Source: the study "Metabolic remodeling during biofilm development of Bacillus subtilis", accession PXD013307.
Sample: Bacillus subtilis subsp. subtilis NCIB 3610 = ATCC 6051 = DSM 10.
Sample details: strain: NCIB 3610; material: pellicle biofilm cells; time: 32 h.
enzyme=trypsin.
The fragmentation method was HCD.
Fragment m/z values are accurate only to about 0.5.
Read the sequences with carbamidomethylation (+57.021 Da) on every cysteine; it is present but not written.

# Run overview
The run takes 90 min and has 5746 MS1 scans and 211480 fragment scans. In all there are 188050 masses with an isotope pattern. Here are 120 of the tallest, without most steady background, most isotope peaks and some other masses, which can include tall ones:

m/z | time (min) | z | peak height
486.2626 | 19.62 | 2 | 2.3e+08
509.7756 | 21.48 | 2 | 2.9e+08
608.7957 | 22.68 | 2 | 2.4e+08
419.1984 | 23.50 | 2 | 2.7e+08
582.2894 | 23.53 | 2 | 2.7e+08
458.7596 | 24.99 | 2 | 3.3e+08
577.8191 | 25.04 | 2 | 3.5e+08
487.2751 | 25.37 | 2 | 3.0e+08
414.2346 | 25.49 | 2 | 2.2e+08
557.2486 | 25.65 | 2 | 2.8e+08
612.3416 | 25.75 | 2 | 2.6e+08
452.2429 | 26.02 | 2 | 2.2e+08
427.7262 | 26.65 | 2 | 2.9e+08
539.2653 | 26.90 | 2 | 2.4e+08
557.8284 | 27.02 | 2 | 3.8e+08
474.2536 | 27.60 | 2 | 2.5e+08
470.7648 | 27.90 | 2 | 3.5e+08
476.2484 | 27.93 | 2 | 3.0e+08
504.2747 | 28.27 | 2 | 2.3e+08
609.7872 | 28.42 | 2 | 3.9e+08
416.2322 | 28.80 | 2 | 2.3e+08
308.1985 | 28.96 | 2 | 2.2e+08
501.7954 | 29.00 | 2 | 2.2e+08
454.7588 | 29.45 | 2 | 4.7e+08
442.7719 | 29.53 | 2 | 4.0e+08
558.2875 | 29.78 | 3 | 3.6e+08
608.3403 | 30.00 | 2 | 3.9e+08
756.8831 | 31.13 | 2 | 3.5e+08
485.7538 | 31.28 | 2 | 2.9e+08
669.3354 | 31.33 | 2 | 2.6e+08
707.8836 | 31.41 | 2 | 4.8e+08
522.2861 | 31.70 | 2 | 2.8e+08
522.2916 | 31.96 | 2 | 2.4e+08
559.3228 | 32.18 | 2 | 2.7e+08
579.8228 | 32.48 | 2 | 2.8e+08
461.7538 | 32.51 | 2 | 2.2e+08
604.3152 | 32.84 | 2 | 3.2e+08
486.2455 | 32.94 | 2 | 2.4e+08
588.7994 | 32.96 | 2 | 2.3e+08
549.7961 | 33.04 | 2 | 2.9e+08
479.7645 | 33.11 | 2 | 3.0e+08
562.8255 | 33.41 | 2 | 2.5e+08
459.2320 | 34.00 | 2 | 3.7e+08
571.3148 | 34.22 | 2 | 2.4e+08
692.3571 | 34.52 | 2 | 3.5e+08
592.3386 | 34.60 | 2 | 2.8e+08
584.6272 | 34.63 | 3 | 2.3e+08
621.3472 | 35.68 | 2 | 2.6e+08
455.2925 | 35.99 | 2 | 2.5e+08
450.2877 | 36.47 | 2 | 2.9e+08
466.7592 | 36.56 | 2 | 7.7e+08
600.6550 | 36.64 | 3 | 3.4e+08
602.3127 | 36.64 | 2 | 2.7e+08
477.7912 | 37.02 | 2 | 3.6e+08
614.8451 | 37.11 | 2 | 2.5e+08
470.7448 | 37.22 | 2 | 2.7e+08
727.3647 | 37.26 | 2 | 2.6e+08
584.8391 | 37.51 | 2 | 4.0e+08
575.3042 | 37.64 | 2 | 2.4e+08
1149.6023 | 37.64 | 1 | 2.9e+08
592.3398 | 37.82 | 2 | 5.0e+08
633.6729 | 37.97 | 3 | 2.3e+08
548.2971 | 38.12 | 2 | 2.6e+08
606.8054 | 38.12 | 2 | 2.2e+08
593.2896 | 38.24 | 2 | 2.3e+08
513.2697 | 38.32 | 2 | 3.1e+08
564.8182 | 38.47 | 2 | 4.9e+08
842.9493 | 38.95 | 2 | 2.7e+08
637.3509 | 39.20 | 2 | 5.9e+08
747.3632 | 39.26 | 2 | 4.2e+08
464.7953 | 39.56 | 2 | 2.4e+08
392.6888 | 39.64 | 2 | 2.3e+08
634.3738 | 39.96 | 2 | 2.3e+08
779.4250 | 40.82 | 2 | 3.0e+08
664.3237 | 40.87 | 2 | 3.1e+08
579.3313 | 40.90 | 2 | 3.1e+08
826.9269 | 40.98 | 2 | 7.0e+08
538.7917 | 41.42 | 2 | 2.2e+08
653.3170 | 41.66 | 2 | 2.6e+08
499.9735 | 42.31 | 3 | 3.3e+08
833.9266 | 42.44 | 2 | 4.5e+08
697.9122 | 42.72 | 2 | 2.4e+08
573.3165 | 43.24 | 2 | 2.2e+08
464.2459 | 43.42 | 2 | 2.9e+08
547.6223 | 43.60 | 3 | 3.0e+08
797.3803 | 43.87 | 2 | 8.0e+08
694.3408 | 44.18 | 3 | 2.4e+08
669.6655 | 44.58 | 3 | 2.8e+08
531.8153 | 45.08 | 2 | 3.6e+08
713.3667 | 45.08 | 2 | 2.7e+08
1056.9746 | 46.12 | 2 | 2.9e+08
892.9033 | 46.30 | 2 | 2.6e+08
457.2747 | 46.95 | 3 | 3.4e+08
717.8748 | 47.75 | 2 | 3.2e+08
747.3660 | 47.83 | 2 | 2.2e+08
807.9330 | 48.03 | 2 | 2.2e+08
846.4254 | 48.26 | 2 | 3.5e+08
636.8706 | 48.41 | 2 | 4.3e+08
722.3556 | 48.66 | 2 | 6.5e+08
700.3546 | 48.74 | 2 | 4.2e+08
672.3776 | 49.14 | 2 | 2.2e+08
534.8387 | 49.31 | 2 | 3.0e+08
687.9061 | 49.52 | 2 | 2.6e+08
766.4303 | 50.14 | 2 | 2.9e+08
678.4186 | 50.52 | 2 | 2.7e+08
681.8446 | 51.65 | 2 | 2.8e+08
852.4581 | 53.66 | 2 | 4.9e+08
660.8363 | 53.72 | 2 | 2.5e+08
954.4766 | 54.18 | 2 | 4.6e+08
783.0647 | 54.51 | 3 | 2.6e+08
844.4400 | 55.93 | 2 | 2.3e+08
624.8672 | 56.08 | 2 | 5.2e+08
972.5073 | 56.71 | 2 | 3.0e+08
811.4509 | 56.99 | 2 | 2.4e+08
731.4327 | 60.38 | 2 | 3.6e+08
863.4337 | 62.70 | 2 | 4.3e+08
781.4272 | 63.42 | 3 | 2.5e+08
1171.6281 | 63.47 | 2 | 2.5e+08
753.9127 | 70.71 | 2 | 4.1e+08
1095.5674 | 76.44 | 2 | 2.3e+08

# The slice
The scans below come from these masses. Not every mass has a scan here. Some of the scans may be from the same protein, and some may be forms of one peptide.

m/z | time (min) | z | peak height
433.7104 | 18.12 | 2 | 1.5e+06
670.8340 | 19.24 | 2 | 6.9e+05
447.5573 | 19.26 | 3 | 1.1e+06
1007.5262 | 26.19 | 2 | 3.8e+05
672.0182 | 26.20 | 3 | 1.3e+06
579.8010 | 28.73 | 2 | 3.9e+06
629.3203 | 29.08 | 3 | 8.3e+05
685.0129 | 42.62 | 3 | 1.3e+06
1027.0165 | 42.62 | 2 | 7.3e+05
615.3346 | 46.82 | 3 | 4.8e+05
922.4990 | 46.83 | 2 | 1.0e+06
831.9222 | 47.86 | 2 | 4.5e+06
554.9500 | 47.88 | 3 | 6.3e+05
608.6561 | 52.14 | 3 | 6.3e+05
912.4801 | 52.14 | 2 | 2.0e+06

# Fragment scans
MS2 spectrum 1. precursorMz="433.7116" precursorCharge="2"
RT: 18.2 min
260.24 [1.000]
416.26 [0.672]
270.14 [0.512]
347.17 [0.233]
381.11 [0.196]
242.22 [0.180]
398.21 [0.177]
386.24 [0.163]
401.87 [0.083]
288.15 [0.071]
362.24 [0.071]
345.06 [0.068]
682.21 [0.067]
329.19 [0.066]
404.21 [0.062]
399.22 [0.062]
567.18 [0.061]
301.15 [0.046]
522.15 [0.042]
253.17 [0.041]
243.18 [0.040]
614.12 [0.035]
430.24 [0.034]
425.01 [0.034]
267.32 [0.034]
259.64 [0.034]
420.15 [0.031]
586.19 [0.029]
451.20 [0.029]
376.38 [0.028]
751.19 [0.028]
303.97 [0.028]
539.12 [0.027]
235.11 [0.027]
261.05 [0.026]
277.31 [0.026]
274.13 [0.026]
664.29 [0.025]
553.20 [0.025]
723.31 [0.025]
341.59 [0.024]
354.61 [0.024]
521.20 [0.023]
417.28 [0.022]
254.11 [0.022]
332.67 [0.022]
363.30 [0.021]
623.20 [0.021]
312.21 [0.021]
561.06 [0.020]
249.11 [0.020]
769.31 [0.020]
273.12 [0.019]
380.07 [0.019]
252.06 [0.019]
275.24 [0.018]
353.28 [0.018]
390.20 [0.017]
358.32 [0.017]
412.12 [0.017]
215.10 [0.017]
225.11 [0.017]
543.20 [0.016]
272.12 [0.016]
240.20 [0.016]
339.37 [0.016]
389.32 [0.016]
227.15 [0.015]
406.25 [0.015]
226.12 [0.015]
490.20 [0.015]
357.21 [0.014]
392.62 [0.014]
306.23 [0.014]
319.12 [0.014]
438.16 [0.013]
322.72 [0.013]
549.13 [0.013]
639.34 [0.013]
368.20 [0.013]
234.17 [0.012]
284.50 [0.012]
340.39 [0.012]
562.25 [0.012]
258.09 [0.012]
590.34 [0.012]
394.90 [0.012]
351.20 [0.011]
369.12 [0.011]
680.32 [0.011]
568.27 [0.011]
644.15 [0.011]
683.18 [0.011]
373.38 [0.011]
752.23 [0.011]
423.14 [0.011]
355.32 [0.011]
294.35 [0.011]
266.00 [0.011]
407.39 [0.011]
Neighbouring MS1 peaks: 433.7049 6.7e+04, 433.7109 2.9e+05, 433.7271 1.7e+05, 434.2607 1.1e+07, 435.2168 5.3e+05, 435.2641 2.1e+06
Top candidate: AIEHYHP
Estimated confidence: 95%
From: N-acetylmuramic acid 6-phosphate etherase (murQ, Q45582)
Matched peaks:
235.11 y2-H2O
253.17 y2
398.21 y3-H2O or y6²⁺
416.26 y3
417.28 y3 isotope
451.20 b4
553.20 y4
664.29 y5-H2O
682.21 y5
683.18 y5 isotope
751.19 b6
752.23 b6 isotope

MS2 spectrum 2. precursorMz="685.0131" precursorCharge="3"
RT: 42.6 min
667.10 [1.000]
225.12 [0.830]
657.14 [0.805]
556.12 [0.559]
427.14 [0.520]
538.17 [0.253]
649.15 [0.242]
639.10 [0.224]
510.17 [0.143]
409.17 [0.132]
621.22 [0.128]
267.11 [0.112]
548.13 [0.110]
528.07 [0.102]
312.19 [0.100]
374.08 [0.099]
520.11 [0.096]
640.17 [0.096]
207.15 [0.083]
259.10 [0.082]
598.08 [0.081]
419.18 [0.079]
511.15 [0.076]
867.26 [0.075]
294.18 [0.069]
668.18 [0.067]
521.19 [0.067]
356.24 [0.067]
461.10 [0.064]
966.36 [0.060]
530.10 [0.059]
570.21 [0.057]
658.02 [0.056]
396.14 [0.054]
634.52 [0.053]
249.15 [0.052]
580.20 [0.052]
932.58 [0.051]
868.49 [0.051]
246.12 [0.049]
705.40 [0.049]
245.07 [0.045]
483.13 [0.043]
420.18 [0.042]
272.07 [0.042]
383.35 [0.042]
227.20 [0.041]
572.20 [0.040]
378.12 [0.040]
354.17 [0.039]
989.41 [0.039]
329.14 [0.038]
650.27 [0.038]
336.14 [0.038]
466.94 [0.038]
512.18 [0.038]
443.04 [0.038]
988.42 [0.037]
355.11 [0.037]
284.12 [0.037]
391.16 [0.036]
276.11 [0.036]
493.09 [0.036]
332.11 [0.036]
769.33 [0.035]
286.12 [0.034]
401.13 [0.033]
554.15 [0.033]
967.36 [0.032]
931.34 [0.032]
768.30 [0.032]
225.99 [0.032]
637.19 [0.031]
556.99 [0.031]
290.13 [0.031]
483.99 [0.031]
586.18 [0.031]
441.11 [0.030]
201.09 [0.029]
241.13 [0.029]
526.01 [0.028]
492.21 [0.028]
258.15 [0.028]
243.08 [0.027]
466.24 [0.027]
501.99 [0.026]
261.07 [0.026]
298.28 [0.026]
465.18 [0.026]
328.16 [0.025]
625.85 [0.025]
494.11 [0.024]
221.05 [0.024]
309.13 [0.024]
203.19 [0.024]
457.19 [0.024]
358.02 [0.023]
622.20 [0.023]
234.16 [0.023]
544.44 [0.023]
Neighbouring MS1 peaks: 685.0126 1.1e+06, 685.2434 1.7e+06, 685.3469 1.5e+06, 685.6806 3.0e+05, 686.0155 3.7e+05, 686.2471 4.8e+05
Top candidate: DADHSIEVVVGPEAITGSTR
Estimated confidence: 90%
From: N-acetylmuramic acid 6-phosphate etherase (murQ, Q45582)
Matched peaks:
259.10 y2-NH3
276.11 y2
621.22 b6-H2O
622.20 b6-H2O isotope
639.10 b6
640.17 b6 isotope
705.40 y7
768.30 b7
966.36 b9
967.36 b9 isotope
988.42 y10

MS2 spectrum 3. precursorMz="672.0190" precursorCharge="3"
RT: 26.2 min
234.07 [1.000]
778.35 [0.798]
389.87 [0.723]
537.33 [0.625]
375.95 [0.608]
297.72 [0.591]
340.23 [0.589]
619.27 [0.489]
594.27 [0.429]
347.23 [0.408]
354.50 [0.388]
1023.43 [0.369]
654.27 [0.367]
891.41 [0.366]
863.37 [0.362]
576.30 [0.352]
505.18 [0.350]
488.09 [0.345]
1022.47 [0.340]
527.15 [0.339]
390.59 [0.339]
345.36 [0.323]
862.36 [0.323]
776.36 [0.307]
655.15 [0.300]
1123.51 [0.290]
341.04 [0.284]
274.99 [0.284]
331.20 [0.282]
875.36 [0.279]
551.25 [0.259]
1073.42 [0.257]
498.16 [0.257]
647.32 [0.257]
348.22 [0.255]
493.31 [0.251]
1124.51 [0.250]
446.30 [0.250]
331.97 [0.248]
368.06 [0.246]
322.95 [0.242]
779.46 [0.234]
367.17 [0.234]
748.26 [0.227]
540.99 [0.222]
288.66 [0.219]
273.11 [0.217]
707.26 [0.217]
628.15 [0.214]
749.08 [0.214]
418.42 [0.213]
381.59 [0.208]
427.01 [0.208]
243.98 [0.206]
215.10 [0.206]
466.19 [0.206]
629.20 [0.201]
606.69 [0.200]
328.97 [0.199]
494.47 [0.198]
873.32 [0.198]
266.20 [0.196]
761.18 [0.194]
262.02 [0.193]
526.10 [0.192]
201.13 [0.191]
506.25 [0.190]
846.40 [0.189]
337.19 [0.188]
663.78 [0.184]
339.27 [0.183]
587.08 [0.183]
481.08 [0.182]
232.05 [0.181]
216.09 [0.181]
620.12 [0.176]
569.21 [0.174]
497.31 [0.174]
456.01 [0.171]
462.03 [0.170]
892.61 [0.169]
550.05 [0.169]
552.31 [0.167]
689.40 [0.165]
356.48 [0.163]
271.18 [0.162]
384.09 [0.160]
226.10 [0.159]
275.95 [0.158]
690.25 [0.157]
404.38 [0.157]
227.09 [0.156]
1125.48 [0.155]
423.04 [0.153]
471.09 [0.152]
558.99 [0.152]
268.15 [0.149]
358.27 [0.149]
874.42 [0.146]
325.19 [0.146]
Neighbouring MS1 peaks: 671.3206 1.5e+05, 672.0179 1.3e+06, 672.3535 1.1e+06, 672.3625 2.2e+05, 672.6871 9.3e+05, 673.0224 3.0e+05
Top candidate: KVGAHTIALTCNENSAISK
Estimated confidence: 99%
From: N-acetylmuramic acid 6-phosphate etherase (murQ, Q45582)
Matched peaks:
234.07 y2
268.15 b3-NH3
297.72 b6²⁺
347.23 y3
354.50 b7²⁺
389.87 b8²⁺
446.30 b9²⁺
493.31 b5
505.18 y5
576.30 b6-H2O
594.27 b6
619.27 y6
620.12 y6 isotope
654.27 y12²⁺
689.40 b13-H2O²⁺ or b7-H2O
707.26 b7
748.26 y7
778.35 b8
779.46 b8 isotope
862.36 y8
891.41 b9 or b17²⁺
1022.47 y9
1123.51 y10
1124.51 y10 isotope

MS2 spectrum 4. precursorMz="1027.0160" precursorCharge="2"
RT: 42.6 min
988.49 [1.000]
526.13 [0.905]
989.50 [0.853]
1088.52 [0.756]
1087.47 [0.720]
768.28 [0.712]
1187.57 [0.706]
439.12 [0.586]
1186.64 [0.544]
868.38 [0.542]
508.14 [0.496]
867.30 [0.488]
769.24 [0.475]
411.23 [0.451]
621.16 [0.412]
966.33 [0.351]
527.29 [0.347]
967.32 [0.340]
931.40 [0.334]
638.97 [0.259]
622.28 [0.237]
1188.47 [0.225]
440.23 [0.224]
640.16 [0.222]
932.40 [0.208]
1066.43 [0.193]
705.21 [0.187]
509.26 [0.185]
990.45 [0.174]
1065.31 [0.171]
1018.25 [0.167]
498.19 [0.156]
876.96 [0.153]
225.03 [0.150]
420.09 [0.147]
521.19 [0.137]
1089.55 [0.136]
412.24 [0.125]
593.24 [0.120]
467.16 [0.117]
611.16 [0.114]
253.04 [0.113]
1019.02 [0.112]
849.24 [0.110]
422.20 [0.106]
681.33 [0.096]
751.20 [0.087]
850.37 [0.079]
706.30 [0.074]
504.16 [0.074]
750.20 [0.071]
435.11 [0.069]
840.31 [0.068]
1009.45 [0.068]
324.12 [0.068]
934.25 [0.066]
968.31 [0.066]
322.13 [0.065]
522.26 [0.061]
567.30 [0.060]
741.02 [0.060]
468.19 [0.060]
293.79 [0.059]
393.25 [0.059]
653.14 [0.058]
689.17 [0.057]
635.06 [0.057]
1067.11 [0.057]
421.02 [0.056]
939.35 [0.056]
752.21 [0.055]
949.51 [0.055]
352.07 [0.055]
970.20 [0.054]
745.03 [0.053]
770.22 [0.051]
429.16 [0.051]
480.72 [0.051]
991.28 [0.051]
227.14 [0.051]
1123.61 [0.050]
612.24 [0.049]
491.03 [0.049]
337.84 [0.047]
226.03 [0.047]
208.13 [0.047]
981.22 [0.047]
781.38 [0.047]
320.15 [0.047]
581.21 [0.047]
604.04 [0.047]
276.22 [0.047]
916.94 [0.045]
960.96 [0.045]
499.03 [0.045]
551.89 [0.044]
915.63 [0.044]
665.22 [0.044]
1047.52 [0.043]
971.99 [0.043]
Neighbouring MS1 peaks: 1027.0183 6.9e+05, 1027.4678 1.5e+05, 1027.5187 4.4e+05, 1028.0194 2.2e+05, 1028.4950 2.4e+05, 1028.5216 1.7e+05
The same neutral mass as scan 2, in a different charge state and at about the same time. The peaks in common include scan 2's b7, b9, y2, y7 and y10.
Top candidate: DADHSIEVVVGPEAITGSTR
Estimated confidence: 99%
From: N-acetylmuramic acid 6-phosphate etherase (murQ, Q45582)
Matched peaks:
276.22 y2
420.09 y4
439.12 b4
440.23 b4 isotope
498.19 a5
504.16 y5-NH3
508.14 b5-H2O
509.26 b5-H2O isotope
521.19 y5
522.26 y5 isotope
526.13 b5
527.29 b5 isotope
611.16 a6
621.16 b6-H2O
705.21 y7
706.30 y7 isotope
750.20 b7-H2O
751.20 b7-NH3
768.28 b7
849.24 b8-H2O
867.30 b8
931.40 y9
932.40 y9 isotope
966.33 b9
988.49 y10
1018.25 p-H2O²⁺
1047.52 b10-H2O
1087.47 y11
1186.64 y12

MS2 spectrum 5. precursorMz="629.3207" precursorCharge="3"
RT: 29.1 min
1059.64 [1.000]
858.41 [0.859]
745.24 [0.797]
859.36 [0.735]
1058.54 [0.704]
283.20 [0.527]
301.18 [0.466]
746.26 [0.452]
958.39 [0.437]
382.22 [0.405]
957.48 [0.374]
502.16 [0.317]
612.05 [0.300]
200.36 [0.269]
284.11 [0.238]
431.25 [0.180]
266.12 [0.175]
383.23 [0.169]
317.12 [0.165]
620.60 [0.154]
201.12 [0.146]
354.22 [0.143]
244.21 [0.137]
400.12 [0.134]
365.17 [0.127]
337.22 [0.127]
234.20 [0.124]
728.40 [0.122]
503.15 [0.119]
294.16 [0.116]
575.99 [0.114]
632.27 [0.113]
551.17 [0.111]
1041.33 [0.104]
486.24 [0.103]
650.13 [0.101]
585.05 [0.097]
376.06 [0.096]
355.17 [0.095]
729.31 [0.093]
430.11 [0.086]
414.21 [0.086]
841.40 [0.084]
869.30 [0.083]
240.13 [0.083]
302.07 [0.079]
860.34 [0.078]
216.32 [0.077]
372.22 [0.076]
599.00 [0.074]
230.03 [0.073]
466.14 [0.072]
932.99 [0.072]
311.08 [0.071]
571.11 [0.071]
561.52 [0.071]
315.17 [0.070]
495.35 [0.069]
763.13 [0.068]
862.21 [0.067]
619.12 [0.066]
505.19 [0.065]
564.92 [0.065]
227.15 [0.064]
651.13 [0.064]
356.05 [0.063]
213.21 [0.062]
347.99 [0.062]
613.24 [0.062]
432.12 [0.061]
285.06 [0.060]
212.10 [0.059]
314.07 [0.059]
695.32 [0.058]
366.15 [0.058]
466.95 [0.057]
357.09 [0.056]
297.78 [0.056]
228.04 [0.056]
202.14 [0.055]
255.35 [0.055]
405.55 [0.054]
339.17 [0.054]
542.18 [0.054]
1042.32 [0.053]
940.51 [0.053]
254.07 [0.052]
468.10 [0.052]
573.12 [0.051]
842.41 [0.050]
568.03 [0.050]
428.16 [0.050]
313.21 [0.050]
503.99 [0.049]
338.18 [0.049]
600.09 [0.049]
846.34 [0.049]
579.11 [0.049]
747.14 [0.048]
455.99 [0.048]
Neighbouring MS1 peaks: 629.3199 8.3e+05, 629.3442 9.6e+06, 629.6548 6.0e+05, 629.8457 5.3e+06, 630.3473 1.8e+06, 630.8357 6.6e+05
Relative to scan 3, this peptide measures about 128.09 Da lighter. Shared peaks include that scan's y2 and y5. Shifted by that mass, divided by the ion's charge: scan 3's b5 to 365.17 (b4 here), b6 to 466.14 (b5 here), b9²⁺ to 382.22 (b8²⁺ here).
Top candidate: VGAHTIALTCNENSAISK
Estimated confidence: 95%
From: N-acetylmuramic acid 6-phosphate etherase (murQ, Q45582)
Matched peaks:
234.20 y2
337.22 a4
365.17 b4
382.22 b8²⁺
466.14 b5
505.19 y5
632.27 b7-H2O

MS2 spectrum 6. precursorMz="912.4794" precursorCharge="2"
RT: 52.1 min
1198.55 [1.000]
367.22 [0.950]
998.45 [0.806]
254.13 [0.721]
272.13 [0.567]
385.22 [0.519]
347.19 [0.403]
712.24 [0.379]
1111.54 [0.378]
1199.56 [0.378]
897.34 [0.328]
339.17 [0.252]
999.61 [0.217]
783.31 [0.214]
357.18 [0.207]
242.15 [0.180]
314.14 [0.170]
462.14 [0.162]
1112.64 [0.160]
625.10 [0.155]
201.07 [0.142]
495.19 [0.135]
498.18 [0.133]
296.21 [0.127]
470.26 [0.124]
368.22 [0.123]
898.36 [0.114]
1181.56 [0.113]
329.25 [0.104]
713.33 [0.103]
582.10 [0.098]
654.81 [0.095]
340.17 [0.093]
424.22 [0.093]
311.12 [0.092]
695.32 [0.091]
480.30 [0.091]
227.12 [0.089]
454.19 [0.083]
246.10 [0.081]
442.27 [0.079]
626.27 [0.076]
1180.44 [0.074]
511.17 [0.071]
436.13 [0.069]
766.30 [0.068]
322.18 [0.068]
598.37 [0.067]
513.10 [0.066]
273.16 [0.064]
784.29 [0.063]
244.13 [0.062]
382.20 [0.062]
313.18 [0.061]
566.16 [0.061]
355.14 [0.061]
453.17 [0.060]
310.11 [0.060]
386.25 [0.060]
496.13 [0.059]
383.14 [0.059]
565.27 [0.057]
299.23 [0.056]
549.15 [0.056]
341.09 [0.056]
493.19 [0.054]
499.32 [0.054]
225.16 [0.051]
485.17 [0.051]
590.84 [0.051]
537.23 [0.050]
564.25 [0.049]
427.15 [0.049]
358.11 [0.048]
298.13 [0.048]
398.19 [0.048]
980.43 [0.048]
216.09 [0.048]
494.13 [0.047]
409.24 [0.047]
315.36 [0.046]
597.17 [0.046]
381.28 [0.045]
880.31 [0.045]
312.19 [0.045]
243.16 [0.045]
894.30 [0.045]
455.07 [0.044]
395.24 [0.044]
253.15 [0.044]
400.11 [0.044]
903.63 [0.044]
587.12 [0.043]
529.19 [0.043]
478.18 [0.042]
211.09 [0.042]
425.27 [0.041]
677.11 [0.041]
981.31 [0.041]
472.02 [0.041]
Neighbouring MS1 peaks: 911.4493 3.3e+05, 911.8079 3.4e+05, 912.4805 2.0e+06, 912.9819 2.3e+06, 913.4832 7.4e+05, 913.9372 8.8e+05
Top candidate: AISIIQSLTNASYDTAR
Estimated confidence: 99%
From: N-acetylmuramic acid 6-phosphate etherase (murQ, Q45582)
Matched peaks:
244.13 a3
246.10 y2
254.13 b3-H2O
272.13 b3
329.25 y3-H2O
347.19 y3
357.18 a4
367.22 b4-H2O
368.22 b4-H2O isotope
385.22 b4
386.25 b4 isotope
462.14 y4
470.26 a5
480.30 b5-H2O
498.18 b5
499.32 b5 isotope
598.37 a6
654.81 y12-H2O²⁺
695.32 b7-H2O
712.24 y6
713.33 b7
766.30 y7-NH3
783.31 y7
784.29 y7 isotope
880.31 y8-NH3
897.34 y8
898.36 y8 isotope
980.43 y9-H2O
998.45 y9
999.61 y9 isotope
1111.54 y10
1180.44 y11-H2O
1181.56 b12-H2O
1198.55 y11

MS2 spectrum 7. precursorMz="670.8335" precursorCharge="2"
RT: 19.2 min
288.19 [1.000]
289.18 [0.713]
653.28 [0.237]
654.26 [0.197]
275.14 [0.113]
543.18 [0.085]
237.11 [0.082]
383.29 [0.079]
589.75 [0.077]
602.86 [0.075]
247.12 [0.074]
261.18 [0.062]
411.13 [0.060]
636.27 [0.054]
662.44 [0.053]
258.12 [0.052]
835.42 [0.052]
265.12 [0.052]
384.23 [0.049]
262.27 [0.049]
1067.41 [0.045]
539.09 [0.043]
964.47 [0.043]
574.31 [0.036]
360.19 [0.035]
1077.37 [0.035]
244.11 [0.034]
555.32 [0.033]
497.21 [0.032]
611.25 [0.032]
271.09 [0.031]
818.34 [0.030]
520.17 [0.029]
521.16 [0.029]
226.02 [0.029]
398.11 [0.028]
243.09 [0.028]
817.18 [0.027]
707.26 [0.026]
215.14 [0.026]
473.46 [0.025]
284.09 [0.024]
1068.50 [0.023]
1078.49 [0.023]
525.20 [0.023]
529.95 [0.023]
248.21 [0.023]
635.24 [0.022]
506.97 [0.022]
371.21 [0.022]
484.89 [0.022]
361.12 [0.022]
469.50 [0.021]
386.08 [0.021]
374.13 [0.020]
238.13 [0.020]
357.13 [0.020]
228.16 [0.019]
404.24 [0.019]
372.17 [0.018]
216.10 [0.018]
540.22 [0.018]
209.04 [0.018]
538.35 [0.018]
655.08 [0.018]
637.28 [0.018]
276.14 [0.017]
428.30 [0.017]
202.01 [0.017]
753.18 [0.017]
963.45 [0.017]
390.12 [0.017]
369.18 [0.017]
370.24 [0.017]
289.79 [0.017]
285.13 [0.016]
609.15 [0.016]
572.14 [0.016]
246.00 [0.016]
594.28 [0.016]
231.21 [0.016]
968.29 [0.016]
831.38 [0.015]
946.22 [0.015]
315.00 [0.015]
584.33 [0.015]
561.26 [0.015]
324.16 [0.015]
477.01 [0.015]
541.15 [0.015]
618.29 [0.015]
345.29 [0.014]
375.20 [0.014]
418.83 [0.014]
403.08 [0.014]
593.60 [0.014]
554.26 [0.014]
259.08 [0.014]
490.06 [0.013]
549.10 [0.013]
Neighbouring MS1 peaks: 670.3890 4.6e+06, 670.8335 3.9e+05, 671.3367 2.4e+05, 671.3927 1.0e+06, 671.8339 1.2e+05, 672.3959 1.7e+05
Top candidate: YTLEQADHHVK
Estimated confidence: 90%
From: N-acetylmuramic acid 6-phosphate etherase (murQ, Q45582)
Matched peaks:
237.11 a2
247.12 b2-H2O
265.12 b2
360.19 b3-H2O
383.29 y3
520.17 y4

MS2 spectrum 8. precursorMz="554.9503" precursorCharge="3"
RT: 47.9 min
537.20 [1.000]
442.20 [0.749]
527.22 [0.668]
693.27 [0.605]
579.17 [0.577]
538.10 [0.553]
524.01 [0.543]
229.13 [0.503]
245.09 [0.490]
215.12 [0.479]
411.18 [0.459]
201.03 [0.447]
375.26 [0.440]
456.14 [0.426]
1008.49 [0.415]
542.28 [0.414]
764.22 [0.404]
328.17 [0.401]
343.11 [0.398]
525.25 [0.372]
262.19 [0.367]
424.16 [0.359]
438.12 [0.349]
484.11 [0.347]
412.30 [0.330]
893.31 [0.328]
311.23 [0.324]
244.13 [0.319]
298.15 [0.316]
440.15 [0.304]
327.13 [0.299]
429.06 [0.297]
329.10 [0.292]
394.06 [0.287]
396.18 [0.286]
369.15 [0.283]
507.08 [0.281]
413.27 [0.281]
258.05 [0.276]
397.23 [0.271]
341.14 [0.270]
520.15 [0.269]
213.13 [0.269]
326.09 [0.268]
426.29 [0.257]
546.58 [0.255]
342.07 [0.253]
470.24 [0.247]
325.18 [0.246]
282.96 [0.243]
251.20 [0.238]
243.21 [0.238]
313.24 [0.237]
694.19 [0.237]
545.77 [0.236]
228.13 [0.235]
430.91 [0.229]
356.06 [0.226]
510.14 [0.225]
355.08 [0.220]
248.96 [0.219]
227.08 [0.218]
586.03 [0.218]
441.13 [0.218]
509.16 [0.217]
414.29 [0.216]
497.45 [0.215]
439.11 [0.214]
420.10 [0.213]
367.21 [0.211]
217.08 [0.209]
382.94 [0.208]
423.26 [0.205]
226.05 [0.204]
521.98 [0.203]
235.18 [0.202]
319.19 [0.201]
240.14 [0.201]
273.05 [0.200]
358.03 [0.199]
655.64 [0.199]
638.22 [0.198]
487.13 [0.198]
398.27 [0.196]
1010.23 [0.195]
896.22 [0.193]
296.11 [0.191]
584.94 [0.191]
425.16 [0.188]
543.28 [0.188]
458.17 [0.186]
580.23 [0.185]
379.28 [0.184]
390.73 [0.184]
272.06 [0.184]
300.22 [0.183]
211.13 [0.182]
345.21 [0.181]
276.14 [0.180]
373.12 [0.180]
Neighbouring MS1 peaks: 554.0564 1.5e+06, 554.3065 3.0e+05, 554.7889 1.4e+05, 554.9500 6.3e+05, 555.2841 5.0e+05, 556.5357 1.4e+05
Top candidate: QAQTLLDEANGFIDK
Estimated confidence: 99%
From: N-acetylmuramic acid 6-phosphate etherase (murQ, Q45582)
Matched peaks:
262.19 y2
328.17 b3
375.26 y3
382.94 y7²⁺
411.18 b4-H2O
542.28 b5
543.28 b5 isotope
579.17 y5
580.23 y5 isotope
693.27 y6
694.19 y6 isotope
893.31 y8
1008.49 y9

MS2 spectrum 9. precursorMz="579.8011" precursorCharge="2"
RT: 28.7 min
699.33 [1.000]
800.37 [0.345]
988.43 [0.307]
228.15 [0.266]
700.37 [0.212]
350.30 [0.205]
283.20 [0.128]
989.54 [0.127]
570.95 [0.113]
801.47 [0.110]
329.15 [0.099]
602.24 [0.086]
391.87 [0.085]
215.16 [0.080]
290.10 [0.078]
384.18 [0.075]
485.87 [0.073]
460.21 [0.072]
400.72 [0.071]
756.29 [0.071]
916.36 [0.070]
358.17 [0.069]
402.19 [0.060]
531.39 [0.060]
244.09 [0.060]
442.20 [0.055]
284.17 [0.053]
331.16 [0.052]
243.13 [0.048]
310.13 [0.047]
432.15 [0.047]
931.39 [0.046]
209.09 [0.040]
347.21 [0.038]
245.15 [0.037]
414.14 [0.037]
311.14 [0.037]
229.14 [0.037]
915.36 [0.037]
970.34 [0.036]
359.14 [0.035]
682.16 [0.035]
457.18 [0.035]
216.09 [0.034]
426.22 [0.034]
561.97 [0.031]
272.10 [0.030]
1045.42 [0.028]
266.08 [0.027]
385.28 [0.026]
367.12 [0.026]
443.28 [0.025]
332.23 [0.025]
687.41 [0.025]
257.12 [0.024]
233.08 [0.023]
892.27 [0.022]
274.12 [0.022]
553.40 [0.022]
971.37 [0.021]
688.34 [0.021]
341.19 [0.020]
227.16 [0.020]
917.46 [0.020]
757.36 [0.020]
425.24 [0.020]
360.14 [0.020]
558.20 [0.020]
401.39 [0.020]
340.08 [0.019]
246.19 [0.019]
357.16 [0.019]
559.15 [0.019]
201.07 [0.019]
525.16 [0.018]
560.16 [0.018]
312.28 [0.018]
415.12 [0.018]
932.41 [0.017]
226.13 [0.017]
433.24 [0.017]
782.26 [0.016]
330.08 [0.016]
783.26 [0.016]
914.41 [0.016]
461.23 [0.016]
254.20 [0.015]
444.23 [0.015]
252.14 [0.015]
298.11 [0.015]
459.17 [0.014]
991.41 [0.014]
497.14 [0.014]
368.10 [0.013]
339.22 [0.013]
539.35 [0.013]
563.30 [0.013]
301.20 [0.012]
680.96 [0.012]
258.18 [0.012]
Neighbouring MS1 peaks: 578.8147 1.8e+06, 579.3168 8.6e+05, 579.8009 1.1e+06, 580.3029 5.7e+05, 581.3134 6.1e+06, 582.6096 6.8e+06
Top candidate: GIGMTPAEQVR
Estimated confidence: 99%
From: Choline transport system permease protein OpuBB (opuBB, Q45461)
Matched peaks:
228.15 b3
257.12 y2-NH3
274.12 y2
331.16 a4
350.30 y6²⁺
359.14 b4
384.18 y3-H2O
385.28 y3-H2O isotope
391.87 y7-H2O²⁺
402.19 y3
432.15 a5
442.20 b5-H2O
460.21 b5
461.23 b5 isotope
531.39 y4
570.95 p-H2O²⁺
602.24 y5
699.33 y6
700.37 y6 isotope
800.37 y7
801.47 y7 isotope
931.39 y8
932.41 y8 isotope
970.34 y9-H2O
988.43 y9
989.54 y9 isotope

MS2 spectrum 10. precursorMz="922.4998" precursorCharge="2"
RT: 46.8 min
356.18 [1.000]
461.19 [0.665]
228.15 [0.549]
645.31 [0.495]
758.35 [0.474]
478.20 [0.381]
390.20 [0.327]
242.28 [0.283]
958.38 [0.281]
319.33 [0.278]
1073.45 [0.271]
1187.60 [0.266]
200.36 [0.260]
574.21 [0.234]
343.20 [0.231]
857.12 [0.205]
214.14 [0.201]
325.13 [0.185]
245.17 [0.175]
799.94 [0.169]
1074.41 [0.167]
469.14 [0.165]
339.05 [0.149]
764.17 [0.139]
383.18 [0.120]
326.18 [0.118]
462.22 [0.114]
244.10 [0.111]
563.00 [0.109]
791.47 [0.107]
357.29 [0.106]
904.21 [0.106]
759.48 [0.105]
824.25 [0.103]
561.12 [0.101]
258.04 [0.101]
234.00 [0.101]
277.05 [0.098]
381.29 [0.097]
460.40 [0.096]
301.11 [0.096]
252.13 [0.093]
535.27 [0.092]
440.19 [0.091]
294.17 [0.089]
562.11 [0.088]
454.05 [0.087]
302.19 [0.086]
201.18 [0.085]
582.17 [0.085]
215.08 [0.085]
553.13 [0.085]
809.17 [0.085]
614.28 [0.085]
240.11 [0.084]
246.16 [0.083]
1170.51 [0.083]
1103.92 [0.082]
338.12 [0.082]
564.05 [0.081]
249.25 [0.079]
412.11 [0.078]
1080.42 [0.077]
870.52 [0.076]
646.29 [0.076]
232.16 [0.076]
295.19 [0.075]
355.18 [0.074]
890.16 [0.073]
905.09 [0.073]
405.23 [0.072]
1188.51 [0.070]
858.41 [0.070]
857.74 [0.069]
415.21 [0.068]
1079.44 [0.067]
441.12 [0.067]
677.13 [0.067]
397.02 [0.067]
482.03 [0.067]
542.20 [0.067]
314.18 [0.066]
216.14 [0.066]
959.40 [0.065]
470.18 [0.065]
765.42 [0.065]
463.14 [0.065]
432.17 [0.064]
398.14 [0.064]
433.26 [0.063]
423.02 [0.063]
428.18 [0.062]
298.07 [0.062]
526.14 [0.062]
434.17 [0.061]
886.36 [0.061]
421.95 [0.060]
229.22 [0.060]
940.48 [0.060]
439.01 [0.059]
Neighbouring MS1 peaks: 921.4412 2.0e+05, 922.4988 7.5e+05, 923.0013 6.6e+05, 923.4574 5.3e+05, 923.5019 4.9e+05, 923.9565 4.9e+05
Top candidate: NIQLTSNDTVIAIAASGR
Estimated confidence: 99%
From: N-acetylmuramic acid 6-phosphate etherase (murQ, Q45582)
Matched peaks:
214.14 y2-H2O
228.15 b2
232.16 y2
301.11 y3-H2O
319.33 y3
338.12 b3-H2O
339.05 b3-NH3
356.18 b3
357.29 b3 isotope
390.20 y4
461.19 y5
462.22 y5 isotope
469.14 b4
470.18 b4 isotope
542.20 a5
553.13 b5-NH3
574.21 y6
645.31 y7
646.29 y7 isotope
758.35 y8
759.48 y8 isotope
809.17 y16²⁺
858.41 a8
886.36 b8
940.48 y10-H2O
958.38 y10
1073.45 y11
1074.41 y11 isotope
1170.51 y12-NH3
1187.60 y12
1188.51 y12 isotope

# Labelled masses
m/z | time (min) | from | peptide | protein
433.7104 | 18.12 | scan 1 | AIEHYHP | murQ
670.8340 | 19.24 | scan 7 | YTLEQADHHVK | murQ
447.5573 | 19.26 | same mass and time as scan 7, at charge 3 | YTLEQADHHVK | murQ
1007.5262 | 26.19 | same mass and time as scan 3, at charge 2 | KVGAHTIALTCNENSAISK | murQ
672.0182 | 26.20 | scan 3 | KVGAHTIALTCNENSAISK | murQ
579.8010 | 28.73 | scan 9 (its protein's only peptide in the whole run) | GIGMTPAEQVR | opuBB (rests on one peptide)
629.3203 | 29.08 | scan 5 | VGAHTIALTCNENSAISK | murQ
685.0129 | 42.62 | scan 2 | DADHSIEVVVGPEAITGSTR | murQ
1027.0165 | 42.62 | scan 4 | DADHSIEVVVGPEAITGSTR | murQ
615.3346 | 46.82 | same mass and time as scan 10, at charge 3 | NIQLTSNDTVIAIAASGR | murQ
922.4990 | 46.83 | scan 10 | NIQLTSNDTVIAIAASGR | murQ
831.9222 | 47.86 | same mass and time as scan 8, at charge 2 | QAQTLLDEANGFIDK | murQ
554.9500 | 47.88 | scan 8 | QAQTLLDEANGFIDK | murQ
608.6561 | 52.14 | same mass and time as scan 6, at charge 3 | AISIIQSLTNASYDTAR | murQ
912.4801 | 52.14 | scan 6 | AISIIQSLTNASYDTAR | murQ

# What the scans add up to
- Scans 1, 2, 3, 4, 5, 6, 7, 8 and 10: 8 peptides of N-acetylmuramic acid 6-phosphate etherase (murQ, Q45582). These scans cover residues 130-147, 160-198, 242-269 and 283-304 of its 304 residues.